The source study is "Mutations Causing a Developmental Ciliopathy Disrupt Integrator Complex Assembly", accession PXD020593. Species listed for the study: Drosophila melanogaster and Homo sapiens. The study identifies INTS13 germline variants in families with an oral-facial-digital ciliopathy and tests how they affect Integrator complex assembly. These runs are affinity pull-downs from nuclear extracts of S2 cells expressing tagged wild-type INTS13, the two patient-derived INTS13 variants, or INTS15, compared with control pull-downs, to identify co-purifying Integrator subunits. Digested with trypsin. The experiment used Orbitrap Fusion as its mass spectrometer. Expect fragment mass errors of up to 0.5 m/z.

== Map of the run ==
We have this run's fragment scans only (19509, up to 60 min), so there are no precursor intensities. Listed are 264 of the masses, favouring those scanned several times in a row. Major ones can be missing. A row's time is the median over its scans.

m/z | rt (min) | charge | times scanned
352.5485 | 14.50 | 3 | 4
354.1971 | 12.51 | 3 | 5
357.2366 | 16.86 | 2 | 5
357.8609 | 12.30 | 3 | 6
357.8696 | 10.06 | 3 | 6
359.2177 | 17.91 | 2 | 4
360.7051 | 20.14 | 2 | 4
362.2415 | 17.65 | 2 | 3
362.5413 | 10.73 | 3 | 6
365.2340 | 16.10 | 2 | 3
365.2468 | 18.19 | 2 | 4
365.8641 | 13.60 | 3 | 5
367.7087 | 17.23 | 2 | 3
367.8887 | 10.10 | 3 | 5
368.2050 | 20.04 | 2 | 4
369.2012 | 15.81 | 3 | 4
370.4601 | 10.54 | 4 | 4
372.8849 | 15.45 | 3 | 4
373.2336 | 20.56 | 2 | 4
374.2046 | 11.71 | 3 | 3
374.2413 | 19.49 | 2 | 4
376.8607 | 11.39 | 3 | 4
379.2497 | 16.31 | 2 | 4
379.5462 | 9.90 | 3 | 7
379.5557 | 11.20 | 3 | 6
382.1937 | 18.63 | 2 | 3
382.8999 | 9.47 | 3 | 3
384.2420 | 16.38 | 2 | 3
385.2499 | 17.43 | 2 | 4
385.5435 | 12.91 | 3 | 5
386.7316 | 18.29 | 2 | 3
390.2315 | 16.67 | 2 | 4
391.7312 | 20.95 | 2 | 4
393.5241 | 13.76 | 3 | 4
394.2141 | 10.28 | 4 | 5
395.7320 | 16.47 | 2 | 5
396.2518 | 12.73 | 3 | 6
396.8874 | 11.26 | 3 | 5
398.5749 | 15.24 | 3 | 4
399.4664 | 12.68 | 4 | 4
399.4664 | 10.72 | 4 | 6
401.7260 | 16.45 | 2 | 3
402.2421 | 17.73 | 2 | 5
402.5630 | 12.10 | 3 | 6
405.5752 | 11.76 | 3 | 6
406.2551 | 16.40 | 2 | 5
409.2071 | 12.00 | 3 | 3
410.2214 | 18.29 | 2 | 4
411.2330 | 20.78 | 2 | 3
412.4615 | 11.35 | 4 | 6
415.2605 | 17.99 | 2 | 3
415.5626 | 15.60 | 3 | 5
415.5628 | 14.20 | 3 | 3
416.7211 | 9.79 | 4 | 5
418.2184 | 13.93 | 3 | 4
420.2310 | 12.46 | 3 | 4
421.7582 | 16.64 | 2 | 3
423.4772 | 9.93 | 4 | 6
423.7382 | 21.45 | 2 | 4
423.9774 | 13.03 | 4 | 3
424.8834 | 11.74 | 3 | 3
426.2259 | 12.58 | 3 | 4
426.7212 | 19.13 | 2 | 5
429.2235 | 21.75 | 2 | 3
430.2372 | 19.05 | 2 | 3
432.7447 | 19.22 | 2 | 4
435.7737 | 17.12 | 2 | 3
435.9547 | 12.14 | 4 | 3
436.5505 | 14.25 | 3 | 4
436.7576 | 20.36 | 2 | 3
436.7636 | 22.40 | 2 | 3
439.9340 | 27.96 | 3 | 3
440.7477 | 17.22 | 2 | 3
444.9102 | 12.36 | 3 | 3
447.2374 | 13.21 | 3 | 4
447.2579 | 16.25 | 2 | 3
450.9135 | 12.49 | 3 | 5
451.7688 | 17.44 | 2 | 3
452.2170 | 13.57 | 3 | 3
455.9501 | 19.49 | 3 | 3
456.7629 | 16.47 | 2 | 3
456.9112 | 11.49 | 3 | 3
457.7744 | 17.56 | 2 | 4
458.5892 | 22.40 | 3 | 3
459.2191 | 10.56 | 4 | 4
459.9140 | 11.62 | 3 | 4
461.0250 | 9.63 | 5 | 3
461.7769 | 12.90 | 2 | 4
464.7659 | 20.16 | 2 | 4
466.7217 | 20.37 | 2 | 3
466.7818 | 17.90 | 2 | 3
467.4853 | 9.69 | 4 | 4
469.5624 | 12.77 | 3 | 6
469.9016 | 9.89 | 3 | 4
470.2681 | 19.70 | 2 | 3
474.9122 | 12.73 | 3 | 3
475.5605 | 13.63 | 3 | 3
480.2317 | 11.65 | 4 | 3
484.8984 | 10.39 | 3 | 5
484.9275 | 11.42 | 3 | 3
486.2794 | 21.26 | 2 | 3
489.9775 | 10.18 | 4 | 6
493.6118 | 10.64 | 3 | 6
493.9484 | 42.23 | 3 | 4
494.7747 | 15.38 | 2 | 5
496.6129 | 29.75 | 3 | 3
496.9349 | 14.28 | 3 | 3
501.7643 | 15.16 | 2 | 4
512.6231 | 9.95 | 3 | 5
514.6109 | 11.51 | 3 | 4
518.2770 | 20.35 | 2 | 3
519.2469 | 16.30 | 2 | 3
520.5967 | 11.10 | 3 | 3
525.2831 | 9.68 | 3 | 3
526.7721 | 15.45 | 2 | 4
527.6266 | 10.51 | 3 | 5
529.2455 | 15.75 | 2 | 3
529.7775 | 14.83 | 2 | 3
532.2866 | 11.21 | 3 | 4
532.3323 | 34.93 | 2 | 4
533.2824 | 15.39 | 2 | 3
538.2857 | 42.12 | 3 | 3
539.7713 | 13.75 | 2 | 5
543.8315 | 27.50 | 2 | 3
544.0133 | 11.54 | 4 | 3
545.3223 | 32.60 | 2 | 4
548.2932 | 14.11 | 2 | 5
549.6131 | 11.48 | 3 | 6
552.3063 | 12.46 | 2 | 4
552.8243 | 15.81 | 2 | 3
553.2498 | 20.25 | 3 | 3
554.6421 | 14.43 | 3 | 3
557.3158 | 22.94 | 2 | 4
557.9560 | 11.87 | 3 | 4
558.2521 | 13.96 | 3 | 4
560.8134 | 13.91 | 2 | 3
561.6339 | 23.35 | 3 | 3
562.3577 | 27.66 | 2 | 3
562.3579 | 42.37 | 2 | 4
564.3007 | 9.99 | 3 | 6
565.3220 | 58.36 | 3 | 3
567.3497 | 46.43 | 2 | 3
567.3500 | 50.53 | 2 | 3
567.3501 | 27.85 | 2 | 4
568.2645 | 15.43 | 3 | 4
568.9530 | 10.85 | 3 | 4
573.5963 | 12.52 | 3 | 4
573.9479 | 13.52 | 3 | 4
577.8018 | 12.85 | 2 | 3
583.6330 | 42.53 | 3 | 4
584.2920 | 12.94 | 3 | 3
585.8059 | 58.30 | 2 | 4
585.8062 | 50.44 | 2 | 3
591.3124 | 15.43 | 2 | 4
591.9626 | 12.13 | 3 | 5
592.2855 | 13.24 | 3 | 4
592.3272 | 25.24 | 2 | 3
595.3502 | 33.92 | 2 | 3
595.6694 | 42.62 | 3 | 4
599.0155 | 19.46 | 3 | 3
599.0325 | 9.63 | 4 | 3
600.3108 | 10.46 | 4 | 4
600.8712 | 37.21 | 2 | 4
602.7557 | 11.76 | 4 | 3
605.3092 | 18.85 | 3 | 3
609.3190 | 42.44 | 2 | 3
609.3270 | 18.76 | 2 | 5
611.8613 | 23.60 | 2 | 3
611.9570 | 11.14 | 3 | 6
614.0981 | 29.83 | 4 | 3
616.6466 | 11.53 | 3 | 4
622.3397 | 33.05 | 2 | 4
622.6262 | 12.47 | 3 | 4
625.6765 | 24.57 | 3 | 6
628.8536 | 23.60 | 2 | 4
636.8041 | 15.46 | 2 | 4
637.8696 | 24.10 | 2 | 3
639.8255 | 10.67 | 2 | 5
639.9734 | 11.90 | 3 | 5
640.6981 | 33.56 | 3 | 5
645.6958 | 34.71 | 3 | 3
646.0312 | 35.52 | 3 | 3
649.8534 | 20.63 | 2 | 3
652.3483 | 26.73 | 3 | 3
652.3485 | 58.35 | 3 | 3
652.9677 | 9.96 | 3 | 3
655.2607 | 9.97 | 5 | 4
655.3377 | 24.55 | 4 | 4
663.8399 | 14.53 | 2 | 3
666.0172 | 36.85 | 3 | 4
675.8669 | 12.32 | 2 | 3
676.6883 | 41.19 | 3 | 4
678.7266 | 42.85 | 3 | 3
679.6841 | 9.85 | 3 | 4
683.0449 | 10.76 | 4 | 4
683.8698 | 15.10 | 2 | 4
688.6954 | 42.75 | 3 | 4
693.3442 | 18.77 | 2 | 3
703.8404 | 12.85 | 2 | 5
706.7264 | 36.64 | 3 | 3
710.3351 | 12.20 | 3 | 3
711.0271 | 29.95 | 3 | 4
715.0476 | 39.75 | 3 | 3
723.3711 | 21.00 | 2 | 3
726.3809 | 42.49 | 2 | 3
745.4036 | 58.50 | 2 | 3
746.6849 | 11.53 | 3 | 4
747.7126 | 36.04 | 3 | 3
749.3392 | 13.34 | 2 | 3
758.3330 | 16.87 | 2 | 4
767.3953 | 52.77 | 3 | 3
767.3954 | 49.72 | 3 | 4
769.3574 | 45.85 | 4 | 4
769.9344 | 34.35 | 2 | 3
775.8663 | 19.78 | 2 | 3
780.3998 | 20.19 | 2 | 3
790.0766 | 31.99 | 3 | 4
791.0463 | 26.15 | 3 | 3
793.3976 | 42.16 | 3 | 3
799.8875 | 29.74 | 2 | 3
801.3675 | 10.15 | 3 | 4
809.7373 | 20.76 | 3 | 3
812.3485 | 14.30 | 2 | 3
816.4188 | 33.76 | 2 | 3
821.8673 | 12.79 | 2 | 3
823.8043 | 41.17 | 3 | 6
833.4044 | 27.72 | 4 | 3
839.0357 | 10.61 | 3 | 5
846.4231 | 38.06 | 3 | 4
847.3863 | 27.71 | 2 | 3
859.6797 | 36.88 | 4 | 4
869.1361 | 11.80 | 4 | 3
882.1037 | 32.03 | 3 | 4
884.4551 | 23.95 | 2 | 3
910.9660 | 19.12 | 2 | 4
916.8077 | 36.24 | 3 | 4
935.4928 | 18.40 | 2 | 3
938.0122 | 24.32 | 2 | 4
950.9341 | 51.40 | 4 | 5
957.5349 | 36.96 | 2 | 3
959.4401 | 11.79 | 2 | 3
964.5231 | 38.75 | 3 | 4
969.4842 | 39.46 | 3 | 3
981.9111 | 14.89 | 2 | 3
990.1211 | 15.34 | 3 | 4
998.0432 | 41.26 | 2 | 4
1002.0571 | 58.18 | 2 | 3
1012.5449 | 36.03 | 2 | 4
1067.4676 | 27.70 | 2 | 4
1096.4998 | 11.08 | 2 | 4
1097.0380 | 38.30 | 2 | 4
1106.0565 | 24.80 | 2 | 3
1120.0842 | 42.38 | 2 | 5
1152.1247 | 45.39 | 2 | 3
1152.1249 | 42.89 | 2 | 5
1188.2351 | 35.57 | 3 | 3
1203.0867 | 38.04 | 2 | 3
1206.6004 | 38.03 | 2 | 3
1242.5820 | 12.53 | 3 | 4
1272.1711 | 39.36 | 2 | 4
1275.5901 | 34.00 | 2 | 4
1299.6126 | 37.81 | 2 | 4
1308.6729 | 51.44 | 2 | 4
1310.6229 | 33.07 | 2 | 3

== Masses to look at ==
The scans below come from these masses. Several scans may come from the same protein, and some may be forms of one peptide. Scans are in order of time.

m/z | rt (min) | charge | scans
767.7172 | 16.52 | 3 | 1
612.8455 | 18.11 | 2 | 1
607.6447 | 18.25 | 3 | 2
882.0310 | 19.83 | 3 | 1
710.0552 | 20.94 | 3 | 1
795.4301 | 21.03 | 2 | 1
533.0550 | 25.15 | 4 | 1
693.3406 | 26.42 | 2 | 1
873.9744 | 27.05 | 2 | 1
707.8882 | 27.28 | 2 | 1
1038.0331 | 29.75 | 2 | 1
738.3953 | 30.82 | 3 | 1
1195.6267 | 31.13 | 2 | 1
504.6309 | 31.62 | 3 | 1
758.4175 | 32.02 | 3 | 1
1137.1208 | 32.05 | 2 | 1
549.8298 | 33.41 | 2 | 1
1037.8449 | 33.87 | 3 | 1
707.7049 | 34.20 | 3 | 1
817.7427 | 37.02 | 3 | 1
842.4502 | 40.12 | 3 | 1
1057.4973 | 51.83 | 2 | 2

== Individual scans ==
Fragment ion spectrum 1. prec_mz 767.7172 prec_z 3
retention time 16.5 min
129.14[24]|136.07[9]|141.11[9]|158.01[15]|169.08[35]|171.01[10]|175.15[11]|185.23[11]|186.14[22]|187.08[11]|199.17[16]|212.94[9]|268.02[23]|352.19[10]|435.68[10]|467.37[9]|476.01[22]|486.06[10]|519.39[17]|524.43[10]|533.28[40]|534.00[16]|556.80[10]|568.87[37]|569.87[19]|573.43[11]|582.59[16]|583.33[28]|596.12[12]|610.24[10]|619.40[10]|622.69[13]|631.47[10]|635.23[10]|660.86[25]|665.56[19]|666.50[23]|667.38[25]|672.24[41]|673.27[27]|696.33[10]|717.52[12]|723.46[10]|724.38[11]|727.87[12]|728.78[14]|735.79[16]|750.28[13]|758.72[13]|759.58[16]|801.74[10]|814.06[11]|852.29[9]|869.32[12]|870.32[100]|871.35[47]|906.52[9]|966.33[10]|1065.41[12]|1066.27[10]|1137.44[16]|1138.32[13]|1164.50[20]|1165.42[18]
Interpreted peaks:
ion	m/z
immonium Y	136.07
a2	158.01
b2	186.14
y9²⁺	435.68
b9²⁺	533.28
y12²⁺	568.87
b11²⁺	631.47
y7	672.24
y17²⁺	869.32
y9	870.32
y9 13C	871.35
b9	1065.41
y12	1137.44
y12 13C	1138.32
b10	1164.50
b10 13C	1165.42
Possible identities:
#1 NASQYHLHNVPAVPTPNADGAK | strong

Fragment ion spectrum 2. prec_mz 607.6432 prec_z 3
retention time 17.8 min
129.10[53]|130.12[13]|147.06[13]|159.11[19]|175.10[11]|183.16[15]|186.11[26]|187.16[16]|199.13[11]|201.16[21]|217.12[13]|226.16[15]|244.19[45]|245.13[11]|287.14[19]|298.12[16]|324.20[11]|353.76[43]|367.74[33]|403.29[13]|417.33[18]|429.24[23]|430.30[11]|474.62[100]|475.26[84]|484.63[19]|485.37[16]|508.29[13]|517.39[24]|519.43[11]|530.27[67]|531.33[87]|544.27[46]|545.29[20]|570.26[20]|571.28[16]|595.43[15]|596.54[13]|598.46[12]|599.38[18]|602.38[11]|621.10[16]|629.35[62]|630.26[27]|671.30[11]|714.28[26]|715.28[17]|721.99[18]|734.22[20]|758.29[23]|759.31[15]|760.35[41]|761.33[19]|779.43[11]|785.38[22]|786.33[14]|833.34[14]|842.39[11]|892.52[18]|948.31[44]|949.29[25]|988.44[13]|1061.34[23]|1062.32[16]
Interpreted peaks:
ion	m/z
y1-H2O	129.10
y1	147.06
y2	244.19
b3 or y9-H2O³⁺	324.20
b6²⁺	367.74
b7²⁺	417.33
y4	429.24
b8²⁺	474.62
y5	530.27
b9²⁺	531.33
y10²⁺	544.27
b5	621.10
y6	629.35
y6 13C	630.26
b6	734.22
y7	760.35
y7 13C	761.33
b7	833.34
b8	948.31
b8 13C	949.29
y9	988.44
b9	1061.34
b9 13C	1062.32
Possible identities:
#1 DAHHC[Carbamidomethyl]LVDLMVTGKPK | very strong

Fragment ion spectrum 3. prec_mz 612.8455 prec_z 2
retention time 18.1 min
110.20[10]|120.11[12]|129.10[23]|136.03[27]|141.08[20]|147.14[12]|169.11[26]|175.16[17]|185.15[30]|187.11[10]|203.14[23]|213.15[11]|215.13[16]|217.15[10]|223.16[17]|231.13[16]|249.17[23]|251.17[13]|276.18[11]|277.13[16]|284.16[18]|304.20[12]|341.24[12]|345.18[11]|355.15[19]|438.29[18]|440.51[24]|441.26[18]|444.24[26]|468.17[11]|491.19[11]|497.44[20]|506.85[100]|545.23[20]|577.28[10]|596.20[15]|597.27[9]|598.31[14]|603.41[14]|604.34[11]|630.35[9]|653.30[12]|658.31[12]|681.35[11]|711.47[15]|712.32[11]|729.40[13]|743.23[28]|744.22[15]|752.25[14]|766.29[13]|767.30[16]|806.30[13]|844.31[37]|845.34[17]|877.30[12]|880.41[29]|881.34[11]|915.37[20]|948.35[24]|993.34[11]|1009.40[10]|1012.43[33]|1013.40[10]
Interpreted peaks:
ion	m/z
y1	147.14
a2	185.15
b2	213.15
y2	276.18
y4	444.24
a5	468.17
y10²⁺	506.85
y5	545.23
y6	658.31
y7	729.40
y8	844.31
y8 13C	845.34
y9	915.37
y10	1012.43
y10 13C	1013.40
Possible identities:
#1 IVPADAITPAEK | very strong

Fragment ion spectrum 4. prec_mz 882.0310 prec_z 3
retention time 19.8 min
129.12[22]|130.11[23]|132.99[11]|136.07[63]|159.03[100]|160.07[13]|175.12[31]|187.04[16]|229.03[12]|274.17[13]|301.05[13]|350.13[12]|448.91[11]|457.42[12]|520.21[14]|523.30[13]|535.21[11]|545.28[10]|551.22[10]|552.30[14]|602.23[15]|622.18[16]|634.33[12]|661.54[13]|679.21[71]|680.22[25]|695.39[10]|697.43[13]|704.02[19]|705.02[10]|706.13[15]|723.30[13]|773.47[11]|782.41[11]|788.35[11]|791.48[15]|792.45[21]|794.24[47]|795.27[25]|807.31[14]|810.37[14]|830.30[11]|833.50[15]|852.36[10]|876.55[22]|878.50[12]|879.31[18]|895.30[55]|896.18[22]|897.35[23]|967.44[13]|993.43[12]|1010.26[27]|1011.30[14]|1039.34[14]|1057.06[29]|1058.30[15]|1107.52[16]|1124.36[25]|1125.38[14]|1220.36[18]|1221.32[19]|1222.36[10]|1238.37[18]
Interpreted peaks:
ion	m/z
immonium Y	136.07
immonium W	159.03
y1	175.12
y2	274.17
b4	301.05
y4	535.21
b6	551.22
y5	622.18
y6	679.21
y6 13C	680.22
b8	723.30
y7	794.24
y7 13C	795.27
b9	810.37
b10-H2O	879.31
y8	895.30
y8 13C	896.18
b10	897.35
y9	1010.26
y9 13C	1011.30
b11-H2O	1039.34
y10	1124.36
y10 13C	1125.38
b12	1220.36
y11	1238.37
Possible identities:
#1 N[Deamidated]GAGLHTASSC[Carbamidomethyl]YWNNDTDGSC[Carbamidomethyl]TVR | strong

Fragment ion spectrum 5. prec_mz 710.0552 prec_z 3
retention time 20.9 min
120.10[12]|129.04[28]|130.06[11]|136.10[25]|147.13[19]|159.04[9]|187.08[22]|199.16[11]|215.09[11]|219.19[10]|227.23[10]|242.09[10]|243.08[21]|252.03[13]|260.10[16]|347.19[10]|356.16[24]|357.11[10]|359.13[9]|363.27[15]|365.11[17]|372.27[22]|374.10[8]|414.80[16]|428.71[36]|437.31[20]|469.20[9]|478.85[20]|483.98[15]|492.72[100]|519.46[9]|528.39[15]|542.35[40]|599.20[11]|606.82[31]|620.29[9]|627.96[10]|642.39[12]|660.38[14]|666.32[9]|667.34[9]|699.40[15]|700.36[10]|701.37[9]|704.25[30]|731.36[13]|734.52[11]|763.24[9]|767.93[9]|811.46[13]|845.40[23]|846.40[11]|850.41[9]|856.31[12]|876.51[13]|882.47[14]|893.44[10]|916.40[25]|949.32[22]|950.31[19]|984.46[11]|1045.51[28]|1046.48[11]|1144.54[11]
Interpreted peaks:
ion	m/z
y1-H2O	129.04
y1	147.13
y2-H2O	242.09
y2-NH3	243.08
b2	252.03
y2	260.10
y3	359.13
b3	365.11
b7²⁺	372.27
b8²⁺ or b12³⁺	428.71
b9²⁺	492.72
b10²⁺	542.35
b5	599.20
b11²⁺	606.82
b12²⁺ or y6-H2O	642.39
y6	660.38
b13²⁺	699.40
prec-H2O³⁺	704.25
y7	731.36
y8	845.40
y8 13C	846.40
b8	856.31
b17-H2O²⁺	876.51
y17²⁺	882.47
y9	916.40
b9	984.46
y10	1045.51
y10 13C	1046.48
y11	1144.54
Possible identities:
#1 HNIPHSGLQVEANATSLVLK | very strong

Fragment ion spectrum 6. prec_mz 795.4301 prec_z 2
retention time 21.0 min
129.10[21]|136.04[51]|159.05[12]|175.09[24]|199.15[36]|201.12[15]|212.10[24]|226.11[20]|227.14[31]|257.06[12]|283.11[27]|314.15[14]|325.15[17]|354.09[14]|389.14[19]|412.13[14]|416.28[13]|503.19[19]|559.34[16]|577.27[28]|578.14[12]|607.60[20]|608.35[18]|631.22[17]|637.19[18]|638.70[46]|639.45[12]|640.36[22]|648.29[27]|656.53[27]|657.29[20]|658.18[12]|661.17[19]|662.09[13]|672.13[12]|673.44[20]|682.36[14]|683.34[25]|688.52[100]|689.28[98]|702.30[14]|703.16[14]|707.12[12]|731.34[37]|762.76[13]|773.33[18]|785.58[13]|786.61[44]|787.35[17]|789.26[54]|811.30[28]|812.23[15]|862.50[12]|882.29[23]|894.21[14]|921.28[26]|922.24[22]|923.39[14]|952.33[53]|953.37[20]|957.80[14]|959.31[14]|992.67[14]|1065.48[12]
Interpreted peaks:
ion	m/z
y1-H2O	129.10
immonium Y	136.04
a2	199.15
b2	227.14
b3	314.15
y4	416.28
y5	503.19
y6	631.22
y12²⁺	638.70
y13²⁺	682.36
y7	702.30
prec-H2O²⁺	786.61
y8	789.26
y9	952.33
y9 13C	953.37
b9	959.31
y10	1065.48
Possible identities:
#1 LLSPNLYSAQSPATK | very strong

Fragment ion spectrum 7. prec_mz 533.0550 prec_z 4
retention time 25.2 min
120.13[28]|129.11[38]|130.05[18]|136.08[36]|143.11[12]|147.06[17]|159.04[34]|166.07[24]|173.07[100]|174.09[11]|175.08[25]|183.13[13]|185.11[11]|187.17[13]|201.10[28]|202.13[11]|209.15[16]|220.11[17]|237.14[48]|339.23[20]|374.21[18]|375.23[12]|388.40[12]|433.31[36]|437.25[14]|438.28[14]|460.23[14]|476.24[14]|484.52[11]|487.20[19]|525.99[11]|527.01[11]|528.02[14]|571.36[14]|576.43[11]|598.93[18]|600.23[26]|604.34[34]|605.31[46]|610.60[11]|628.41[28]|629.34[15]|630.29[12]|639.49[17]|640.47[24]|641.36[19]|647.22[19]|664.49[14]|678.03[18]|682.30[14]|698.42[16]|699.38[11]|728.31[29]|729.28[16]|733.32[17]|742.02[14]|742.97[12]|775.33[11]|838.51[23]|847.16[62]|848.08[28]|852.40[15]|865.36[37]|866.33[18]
Interpreted peaks:
ion	m/z
immonium Y	136.08
a2	173.07
y1	175.08
b2	201.10
y3	374.21
b7²⁺	388.40
y7²⁺	433.31
b4	437.25
y4	487.20
y9²⁺	571.36
b10²⁺	576.43
y5	600.23
y10²⁺	628.41
b6	647.22
y11²⁺	678.03
y6	728.31
y6 13C	729.28
y12²⁺	742.02
b7	775.33
y14²⁺	847.16
y7	865.36
y7 13C	866.33
Possible identities:
#1 SLVHPLQVNYIHQLIQAR | very strong

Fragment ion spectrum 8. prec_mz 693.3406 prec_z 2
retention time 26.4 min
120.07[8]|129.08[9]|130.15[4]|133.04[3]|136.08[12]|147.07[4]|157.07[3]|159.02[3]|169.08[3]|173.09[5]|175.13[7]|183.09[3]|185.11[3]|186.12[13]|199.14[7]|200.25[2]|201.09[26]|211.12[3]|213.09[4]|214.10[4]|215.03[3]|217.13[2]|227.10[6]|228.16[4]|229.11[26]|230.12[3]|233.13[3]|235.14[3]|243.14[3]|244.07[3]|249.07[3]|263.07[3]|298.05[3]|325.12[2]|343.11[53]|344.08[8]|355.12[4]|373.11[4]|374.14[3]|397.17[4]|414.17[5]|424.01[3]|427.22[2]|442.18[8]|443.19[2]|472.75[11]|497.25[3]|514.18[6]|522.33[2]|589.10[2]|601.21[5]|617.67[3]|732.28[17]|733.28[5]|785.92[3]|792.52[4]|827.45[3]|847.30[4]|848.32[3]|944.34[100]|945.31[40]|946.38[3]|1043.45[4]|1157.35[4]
Interpreted peaks:
ion	m/z
y1-H2O	157.07
y1	175.13
a2	201.09
b2-H2O	211.12
b2	229.11
b3-H2O	325.12
b3	343.11
a4	414.17
b4	442.18
b4 13C	443.19
y8²⁺	472.75
y4-NH3	497.25
y4	514.18
y5	601.21
y6	732.28
y6 13C	733.28
y7	847.30
y8	944.34
y8 13C	945.31
y9	1043.45
Possible identities:
#1 DINVPDMSPLER | very strong

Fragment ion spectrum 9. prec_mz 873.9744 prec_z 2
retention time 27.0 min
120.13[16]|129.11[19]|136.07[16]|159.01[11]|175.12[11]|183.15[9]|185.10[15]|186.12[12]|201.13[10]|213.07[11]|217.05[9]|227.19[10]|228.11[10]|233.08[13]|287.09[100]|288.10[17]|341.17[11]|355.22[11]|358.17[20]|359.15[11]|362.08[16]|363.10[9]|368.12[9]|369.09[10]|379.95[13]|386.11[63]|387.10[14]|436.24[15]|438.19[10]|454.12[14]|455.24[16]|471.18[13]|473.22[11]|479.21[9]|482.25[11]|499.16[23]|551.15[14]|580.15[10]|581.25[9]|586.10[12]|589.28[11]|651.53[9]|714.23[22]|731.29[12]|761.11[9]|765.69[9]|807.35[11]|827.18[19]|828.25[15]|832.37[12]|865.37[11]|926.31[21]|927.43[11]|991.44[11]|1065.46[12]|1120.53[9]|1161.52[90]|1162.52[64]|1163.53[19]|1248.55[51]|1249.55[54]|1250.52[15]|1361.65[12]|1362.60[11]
Interpreted peaks:
ion	m/z
b2	159.01
y1	175.12
b3	287.09
y2	288.10
a4	358.17
b4-H2O	368.12
b4-NH3	369.09
b4	386.11
b4 13C	387.10
a5	471.18
b5-NH3 or y9²⁺	482.25
b5	499.16
b6	586.10
y5	589.28
y7	731.29
y8	832.37
y11	1161.52
y11 13C	1162.52
y12	1248.55
y13	1361.65
y13 13C	1362.60
Possible identities:
#1 TGQVISPTMTAASTLLR | very strong

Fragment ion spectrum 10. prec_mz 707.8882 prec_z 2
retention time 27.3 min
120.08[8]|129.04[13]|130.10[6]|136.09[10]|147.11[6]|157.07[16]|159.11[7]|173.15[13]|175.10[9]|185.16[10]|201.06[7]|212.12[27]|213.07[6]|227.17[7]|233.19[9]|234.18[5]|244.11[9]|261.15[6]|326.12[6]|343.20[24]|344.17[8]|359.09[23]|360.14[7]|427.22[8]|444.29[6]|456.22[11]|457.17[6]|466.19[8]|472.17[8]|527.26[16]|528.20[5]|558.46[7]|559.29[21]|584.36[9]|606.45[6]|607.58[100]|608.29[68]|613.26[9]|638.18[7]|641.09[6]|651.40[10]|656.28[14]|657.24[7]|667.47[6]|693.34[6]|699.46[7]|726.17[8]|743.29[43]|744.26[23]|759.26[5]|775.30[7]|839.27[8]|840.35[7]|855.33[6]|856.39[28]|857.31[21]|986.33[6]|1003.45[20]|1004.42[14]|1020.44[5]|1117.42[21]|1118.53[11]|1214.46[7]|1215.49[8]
Interpreted peaks:
ion	m/z
immonium F	120.08
y1-H2O	157.07
a2	173.15
y1	175.10
b2	201.06
y3-NH3	326.12
y3	343.20
y4	456.22
y5	527.26
y5 13C	528.20
b5	559.29
y11²⁺	607.58
y12²⁺	651.40
y6	656.28
y6 13C	657.24
y7	743.29
y7 13C	744.26
b7	759.26
y8	856.39
y9	1003.45
y9 13C	1004.42
y10	1117.42
y10 13C	1118.53
y11	1214.46
Possible identities:
#1 ISPNFLSEALPAR | very strong

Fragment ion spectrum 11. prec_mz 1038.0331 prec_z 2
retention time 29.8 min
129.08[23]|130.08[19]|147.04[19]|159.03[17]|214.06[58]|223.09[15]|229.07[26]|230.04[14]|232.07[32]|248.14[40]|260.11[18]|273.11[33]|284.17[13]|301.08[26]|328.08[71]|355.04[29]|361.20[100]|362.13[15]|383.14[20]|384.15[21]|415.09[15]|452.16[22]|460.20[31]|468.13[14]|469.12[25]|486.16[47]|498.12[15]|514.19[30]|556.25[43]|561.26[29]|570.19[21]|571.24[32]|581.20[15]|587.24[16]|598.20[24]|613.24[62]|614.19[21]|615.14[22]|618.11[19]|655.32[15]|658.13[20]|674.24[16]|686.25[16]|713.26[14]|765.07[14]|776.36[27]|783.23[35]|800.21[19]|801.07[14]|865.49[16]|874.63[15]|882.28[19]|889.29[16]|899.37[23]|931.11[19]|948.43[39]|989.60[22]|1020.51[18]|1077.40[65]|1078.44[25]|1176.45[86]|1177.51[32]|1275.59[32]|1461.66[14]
Interpreted peaks:
ion	m/z
y1-H2O	129.08
y1	147.04
immonium W	159.03
b2	214.06
y2	248.14
b3	328.08
y3	361.20
y3 13C	362.13
y4	460.20
a4	486.16
b4	514.19
y5	561.26
a5	587.24
b5-NH3	598.20
b5	615.14
b6-NH3	655.32
y6	674.24
b7-NH3	783.23
b7	800.21
y15-H2O²⁺	865.49
y15²⁺	874.63
b8-NH3	882.28
b8	899.37
y8	948.43
y9	1077.40
y9 13C	1078.44
y10	1176.45
y10 13C	1177.51
y11	1275.59
Possible identities:
#1 VNNWTGQVVENC[Carbamidomethyl]LTVLTK | very strong

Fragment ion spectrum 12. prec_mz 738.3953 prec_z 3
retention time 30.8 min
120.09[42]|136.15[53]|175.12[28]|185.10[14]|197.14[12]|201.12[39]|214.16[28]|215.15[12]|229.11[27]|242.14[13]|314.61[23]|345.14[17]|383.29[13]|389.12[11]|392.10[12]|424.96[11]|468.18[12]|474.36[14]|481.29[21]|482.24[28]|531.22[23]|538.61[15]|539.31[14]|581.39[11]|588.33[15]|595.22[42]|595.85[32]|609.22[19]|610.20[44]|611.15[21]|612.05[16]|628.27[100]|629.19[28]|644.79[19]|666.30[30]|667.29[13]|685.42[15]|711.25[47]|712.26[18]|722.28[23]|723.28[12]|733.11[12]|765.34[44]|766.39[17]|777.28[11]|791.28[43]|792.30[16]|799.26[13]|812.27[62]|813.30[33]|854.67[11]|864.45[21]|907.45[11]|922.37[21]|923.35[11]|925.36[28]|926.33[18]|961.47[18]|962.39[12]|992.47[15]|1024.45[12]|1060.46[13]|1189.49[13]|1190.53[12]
Interpreted peaks:
ion	m/z
immonium F	120.09
immonium Y	136.15
y1	175.12
b9²⁺	481.29
b10²⁺	531.22
b11²⁺	595.22
b5	609.22
y5	610.20
y5 13C	611.15
b12²⁺	644.79
y6	711.25
y6 13C	712.26
b6	722.28
b6 13C	723.28
y7	812.27
y7 13C	813.30
y8	925.36
y8 13C	926.33
b9	961.47
b9 13C	962.39
y9	1024.45
b10	1060.46
b11	1189.49
b11 13C	1190.53
Possible identities:
#1 LPNFHIPAAVEVLTTGTYNR | very strong

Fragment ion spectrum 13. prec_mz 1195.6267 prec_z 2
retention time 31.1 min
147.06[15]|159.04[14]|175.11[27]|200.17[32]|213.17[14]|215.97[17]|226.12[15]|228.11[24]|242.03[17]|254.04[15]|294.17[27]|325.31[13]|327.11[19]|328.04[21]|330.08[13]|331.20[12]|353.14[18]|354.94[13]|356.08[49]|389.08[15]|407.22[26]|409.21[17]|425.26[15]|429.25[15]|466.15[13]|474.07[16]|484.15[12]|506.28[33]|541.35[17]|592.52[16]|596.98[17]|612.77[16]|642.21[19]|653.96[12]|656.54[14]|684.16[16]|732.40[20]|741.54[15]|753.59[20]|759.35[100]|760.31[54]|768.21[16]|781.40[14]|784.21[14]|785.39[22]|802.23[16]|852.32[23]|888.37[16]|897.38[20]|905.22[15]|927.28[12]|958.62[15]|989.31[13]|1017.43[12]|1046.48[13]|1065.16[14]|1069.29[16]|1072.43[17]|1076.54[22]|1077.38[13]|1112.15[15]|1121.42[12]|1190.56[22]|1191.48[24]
Interpreted peaks:
ion	m/z
y1	147.06
a2	200.17
b2	228.11
y2	294.17
b3	356.08
y3	407.22
b4-H2O	425.26
y4	506.28
b6-NH3	684.16
y7	759.35
y7 13C	760.31
b7-H2O	784.21
b7	802.23
y8	888.37
b8-H2O	897.38
y10	1076.54
y10 13C	1077.38
y11	1190.56
Possible identities:
#1 NIQSEETLTALNSTEPGVVLFK | very strong

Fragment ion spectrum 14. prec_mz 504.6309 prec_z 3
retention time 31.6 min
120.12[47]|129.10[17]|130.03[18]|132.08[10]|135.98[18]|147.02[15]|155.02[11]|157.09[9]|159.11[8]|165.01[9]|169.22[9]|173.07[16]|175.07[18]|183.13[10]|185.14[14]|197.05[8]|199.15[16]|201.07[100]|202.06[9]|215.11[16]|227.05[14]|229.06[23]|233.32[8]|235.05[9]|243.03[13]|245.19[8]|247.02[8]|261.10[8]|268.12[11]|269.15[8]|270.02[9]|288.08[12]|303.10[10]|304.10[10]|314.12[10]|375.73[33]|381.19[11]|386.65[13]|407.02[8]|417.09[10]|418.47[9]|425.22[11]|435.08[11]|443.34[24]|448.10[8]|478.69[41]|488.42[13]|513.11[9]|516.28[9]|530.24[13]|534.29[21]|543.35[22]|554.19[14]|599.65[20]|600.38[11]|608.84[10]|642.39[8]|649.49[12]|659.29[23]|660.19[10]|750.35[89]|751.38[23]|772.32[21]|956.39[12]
Interpreted peaks:
ion	m/z
y1-H2O	157.09
a2	173.07
y1	175.07
b2	201.07
y2	303.10
b3 or b6²⁺	314.12
y6²⁺	386.65
y7²⁺	443.34
y8²⁺	478.69
y4	530.24
y9²⁺	543.35
y5-NH3	642.39
y5	659.29
y5 13C	660.19
y6	772.32
y8	956.39
Possible identities:
#1 EAILEALLEQVKR | very strong

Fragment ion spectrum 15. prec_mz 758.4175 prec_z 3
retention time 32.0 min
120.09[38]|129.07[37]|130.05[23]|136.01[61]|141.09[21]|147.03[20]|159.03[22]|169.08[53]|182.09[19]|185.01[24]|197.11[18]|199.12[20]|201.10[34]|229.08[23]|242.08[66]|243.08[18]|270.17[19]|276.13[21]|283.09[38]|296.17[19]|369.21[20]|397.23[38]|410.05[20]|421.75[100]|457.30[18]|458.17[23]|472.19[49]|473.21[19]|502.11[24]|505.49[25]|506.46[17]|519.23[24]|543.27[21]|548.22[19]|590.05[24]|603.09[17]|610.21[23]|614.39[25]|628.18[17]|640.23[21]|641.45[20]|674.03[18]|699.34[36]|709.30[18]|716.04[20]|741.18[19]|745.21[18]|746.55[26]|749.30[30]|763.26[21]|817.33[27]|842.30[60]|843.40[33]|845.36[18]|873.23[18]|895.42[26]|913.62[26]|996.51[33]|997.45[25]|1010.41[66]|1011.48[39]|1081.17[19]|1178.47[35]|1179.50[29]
Interpreted peaks:
ion	m/z
y1-H2O	129.07
y1	147.03
immonium W	159.03
b2	242.08
y2	276.13
y8²⁺	421.75
y9²⁺	457.30
y4	472.19
y4 13C	473.21
y5	543.27
y12²⁺	590.05
b5-H2O	610.21
y6	614.39
b5	628.18
y13²⁺	640.23
b6	699.34
y7	745.21
y8	842.30
y8 13C	843.40
b8	895.42
y9	913.62
y10	1010.41
y10 13C	1011.48
y12	1178.47
y12 13C	1179.50
Possible identities:
#1 LQISWAPVVTPAPAPMAAPVEK | very strong

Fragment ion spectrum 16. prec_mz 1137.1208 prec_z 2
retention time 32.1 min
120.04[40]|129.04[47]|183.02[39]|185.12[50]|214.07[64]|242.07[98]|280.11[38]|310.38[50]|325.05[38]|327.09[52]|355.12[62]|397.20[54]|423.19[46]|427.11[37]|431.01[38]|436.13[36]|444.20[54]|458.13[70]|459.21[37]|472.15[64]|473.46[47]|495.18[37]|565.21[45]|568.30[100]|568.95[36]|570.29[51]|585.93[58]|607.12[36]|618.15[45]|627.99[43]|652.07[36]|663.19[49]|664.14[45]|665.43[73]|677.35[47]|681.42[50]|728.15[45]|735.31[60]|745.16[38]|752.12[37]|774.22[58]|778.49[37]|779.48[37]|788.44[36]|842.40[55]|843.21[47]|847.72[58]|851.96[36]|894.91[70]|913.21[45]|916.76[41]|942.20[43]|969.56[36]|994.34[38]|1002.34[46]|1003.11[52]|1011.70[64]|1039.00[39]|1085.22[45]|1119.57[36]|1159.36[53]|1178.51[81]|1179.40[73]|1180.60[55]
The same neutral mass as scan 15, at another charge and at about the same time. Recurring here: that scan's b2, y4, y7, y8 and y12.
Interpreted peaks:
ion	m/z
y1-H2O	129.04
a2	214.07
b2	242.07
a3	327.09
b3	355.12
y4	472.15
y7	745.16
y8	842.40
b9	994.34
y12	1178.51
y12 13C	1179.40
Possible identities:
#1 LQISWAPVVTPAPAPMAAPVEK | strong

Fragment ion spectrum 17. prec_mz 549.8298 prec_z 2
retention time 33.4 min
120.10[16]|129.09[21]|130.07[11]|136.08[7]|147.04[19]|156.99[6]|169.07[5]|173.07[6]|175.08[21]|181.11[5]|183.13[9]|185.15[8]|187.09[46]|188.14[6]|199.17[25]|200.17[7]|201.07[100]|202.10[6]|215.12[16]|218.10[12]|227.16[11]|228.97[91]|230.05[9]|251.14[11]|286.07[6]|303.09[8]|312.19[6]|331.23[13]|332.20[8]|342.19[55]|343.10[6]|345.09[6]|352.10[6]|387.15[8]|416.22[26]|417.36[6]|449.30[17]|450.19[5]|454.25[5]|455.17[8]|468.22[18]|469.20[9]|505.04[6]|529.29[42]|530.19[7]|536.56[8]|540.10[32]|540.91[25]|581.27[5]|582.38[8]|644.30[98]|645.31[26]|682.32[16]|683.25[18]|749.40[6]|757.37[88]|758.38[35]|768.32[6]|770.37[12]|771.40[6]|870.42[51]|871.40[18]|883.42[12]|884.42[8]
Interpreted peaks:
ion	m/z
y1-H2O	129.09
y1	147.04
a2	199.17
b2	227.16
a3	312.19
y3	416.22
y3 13C	417.36
y4	529.29
y4 13C	530.19
b6	683.25
Possible identities:
#1 EPIETLRIK | moderate

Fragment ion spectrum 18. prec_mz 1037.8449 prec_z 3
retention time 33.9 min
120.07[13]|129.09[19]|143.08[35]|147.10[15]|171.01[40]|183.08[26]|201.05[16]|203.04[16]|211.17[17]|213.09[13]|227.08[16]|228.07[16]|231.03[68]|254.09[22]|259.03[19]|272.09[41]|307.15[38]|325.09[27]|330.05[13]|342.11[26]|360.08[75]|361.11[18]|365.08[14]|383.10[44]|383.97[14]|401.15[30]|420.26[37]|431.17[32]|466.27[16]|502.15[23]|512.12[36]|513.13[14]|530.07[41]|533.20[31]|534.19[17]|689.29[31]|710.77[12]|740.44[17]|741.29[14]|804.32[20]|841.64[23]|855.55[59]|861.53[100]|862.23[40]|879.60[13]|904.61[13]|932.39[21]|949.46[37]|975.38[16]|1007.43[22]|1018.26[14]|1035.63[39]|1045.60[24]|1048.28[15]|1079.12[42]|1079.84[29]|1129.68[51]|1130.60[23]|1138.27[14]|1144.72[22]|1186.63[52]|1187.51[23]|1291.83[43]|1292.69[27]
Interpreted peaks:
ion	m/z
immonium F	120.07
y1-H2O	129.09
a2	143.08
y1	147.10
b2	171.01
b4²⁺	201.05
b3-H2O	254.09
b3	272.09
y2	307.15
b4-H2O	383.10
b4-H2O 13C	383.97
b4	401.15
y3	420.26
a5	502.15
b5-H2O	512.12
b5-H2O 13C	513.13
b5	530.07
y4	533.20
y6	689.29
y12²⁺	710.77
b7	740.44
y7	804.32
y14²⁺	841.64
y23³⁺	861.53
y24³⁺	904.61
y8	932.39
y16²⁺	949.46
b18-H2O²⁺ or y26-H2O³⁺	975.38
y17²⁺	1007.43
y18²⁺	1035.63
y9	1045.60
y19²⁺	1079.12
y20²⁺	1129.68
y10	1144.72
y21²⁺	1186.63
y23²⁺	1291.83
Possible identities:
#1 AVTEEPINTSGDTDNFFEVLKDGVILC[Carbamidomethyl]K | very strong

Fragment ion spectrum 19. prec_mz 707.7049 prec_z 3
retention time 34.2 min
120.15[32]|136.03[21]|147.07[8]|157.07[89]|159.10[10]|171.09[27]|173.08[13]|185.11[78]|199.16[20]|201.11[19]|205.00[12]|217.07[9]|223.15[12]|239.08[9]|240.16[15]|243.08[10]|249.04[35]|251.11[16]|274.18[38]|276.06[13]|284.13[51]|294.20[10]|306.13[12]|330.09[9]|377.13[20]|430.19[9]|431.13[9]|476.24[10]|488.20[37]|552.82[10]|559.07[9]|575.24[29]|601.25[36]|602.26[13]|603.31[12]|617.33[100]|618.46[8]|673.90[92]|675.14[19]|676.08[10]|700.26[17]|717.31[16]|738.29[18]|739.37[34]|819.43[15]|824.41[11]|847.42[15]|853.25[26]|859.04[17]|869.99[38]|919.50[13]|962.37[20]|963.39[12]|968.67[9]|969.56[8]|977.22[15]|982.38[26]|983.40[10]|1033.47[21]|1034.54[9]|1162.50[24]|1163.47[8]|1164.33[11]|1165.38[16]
Interpreted peaks:
ion	m/z
immonium F	120.15
y1	147.07
a2	157.07
b2	185.11
y2-H2O	276.06
b3	284.13
y2	294.20
y3	431.13
y4	488.20
y5	601.25
y5 13C	602.26
y6	700.26
y13²⁺	717.31
y15²⁺	819.43
y7	847.42
y16²⁺	869.99
y17²⁺	919.50
y8	962.37
y8 13C	963.39
y9	1033.47
y9 13C	1034.54
y10	1162.50
y10 13C	1163.47
Possible identities:
#1 AIVVTGFAAEEADFVLGHFK | very strong

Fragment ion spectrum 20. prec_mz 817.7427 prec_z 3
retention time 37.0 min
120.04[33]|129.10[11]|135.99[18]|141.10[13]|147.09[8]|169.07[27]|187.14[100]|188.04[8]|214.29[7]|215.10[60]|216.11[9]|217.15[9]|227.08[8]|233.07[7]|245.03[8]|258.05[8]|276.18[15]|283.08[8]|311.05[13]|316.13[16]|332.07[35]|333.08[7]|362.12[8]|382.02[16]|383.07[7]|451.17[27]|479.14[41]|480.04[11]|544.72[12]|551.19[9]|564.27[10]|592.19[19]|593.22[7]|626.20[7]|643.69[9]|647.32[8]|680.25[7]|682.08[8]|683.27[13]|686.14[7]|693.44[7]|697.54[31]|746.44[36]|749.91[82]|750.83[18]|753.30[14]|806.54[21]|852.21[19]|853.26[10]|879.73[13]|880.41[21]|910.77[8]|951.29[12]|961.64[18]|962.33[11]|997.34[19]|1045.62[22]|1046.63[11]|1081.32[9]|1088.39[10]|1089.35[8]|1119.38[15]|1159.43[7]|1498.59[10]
Interpreted peaks:
ion	m/z
immonium F	120.04
y1-H2O	129.10
immonium Y	135.99
y1	147.09
a2	187.14
b2	215.10
y2-H2O	258.05
y2	276.18
b3	362.12
y9²⁺	544.72
y4	551.19
b11²⁺	647.32
y5	682.08
b6	693.44
y18³⁺	697.54
y19³⁺	746.44
y13²⁺	749.91
y6	753.30
y14²⁺	806.54
y7	852.21
y7 13C	853.26
y15²⁺	880.41
y8 or b17²⁺	951.29
y16²⁺	961.64
y17²⁺	997.34
y18²⁺	1045.62
y9	1088.39
y9 13C	1089.35
y19²⁺	1119.38
y10	1159.43
y13	1498.59
Possible identities:
#1 TIFPAYFIPELAHVVAMC[Carbamidomethyl]DEK | very strong

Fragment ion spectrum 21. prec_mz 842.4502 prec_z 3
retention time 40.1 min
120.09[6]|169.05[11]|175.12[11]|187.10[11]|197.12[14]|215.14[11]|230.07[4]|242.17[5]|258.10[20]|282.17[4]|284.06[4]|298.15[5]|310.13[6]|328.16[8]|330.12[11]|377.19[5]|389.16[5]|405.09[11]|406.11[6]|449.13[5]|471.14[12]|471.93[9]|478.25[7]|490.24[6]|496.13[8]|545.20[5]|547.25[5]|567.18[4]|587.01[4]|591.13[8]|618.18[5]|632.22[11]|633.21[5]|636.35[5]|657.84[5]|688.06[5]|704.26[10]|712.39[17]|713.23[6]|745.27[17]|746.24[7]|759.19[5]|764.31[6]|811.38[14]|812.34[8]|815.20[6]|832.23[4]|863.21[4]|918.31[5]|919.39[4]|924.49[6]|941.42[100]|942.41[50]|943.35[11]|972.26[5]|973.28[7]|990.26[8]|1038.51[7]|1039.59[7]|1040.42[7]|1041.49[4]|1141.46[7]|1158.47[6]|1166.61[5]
Interpreted peaks:
ion	m/z
immonium F	120.09
y1	175.12
a2	187.10
b2-H2O	197.12
b2	215.14
b3	330.12
y8²⁺	471.14
y4	545.20
b5	591.13
y5	632.22
y5 13C	633.21
b12²⁺	636.35
b6	704.26
y6	745.27
y6 13C	746.24
b7	832.23
y8-NH3	924.49
y8	941.42
y8 13C	942.41
b9-H2O	972.26
b9	990.26
y9	1040.42
y9 13C	1041.49
b11	1158.47
Possible identities:
#1 DVDFNLQGTPAILTVPVLSPC[Carbamidomethyl]LR | very strong

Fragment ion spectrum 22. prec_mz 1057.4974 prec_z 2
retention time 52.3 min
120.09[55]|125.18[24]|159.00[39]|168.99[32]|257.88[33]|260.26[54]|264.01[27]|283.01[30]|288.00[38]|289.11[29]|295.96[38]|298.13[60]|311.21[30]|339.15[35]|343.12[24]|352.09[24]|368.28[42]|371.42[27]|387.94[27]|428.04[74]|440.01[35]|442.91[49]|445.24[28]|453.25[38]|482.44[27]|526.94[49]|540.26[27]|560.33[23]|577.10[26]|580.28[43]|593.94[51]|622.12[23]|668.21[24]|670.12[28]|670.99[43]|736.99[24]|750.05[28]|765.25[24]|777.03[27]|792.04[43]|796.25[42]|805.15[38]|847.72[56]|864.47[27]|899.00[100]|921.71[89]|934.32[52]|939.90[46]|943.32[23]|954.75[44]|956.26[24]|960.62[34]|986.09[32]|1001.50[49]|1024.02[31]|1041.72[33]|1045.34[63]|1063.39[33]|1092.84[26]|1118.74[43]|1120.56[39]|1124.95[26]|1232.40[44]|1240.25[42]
Interpreted peaks: none made
Possible identities: unassigned

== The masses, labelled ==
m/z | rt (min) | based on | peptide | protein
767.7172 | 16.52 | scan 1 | NASQYHLHNVPAVPTPNADGAK | swm
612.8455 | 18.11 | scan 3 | IVPADAITPAEK | MED14
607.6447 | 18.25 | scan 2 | DAHHC[Carbamidomethyl]LVDLMVTGKPK | eIF3c
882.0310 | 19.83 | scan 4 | N[Deamidated]GAGLHTASSC[Carbamidomethyl]YWNNDTDGSC[Carbamidomethyl]TVR | Dlc90F
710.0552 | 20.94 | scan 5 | HNIPHSGLQVEANATSLVLK | MED14
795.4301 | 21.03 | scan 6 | LLSPNLYSAQSPATK | Xpc
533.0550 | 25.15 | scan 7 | SLVHPLQVNYIHQLIQAR | MED14
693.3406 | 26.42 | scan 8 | DINVPDMSPLER | MED14
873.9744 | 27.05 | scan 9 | TGQVISPTMTAASTLLR | MED14
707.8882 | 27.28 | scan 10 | ISPNFLSEALPAR | Xpc
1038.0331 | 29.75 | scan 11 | VNNWTGQVVENC[Carbamidomethyl]LTVLTK | Dlc90F
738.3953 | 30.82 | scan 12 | LPNFHIPAAVEVLTTGTYNR | MED14
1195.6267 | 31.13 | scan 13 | NIQSEETLTALNSTEPGVVLFK | MED14
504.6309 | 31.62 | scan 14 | EAILEALLEQVKR | Xpc
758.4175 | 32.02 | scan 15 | LQISWAPVVTPAPAPMAAPVEK | swm
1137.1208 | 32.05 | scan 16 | LQISWAPVVTPAPAPMAAPVEK | swm
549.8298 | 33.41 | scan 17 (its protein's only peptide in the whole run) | EPIETLRIK (uncertain) | TXNDC16, if the peptide is right (rests on one peptide)
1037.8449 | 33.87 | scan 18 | AVTEEPINTSGDTDNFFEVLKDGVILC[Carbamidomethyl]K | Chd64
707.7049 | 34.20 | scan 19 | AIVVTGFAAEEADFVLGHFK | swm
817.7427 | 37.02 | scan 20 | TIFPAYFIPELAHVVAMC[Carbamidomethyl]DEK | MED14
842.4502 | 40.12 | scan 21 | DVDFNLQGTPAILTVPVLSPC[Carbamidomethyl]LR | MED14
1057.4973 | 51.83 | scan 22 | unassigned | -

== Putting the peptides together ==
- Scans 1, 15, 16 and 19: 3 peptides of Zinc finger protein swm (swm, Q9VIV2, Drosophila melanogaster). These scans cover residues 658-679, 926-945 and 987-1008 of its 1062 residues.
- Scans 3, 5, 7, 8, 9, 12, 13, 20 and 21: 9 peptides of Mediator of RNA polymerase II transcription subunit 14 (MED14, Q9W0P8, Drosophila melanogaster). These scans cover residues 135-154, 163-174, 250-267, 408-430, 635-655, 668-687, 1226-1237, 1251-1272 and 1448-1464 of its 1553 residues.
- Scans 4 and 11: 2 peptides of Dynein light chain Tctex-type (Dlc90F, Q94524, Drosophila melanogaster). These scans cover residues 37-54 and 71-94 of its 111 residues.
- Scans 6, 10 and 14: 3 peptides of DNA repair protein complementing XP-C cells homolog (Xpc, Q24595, Drosophila melanogaster). These scans cover residues 446-473 and 858-870 of its 1293 residues.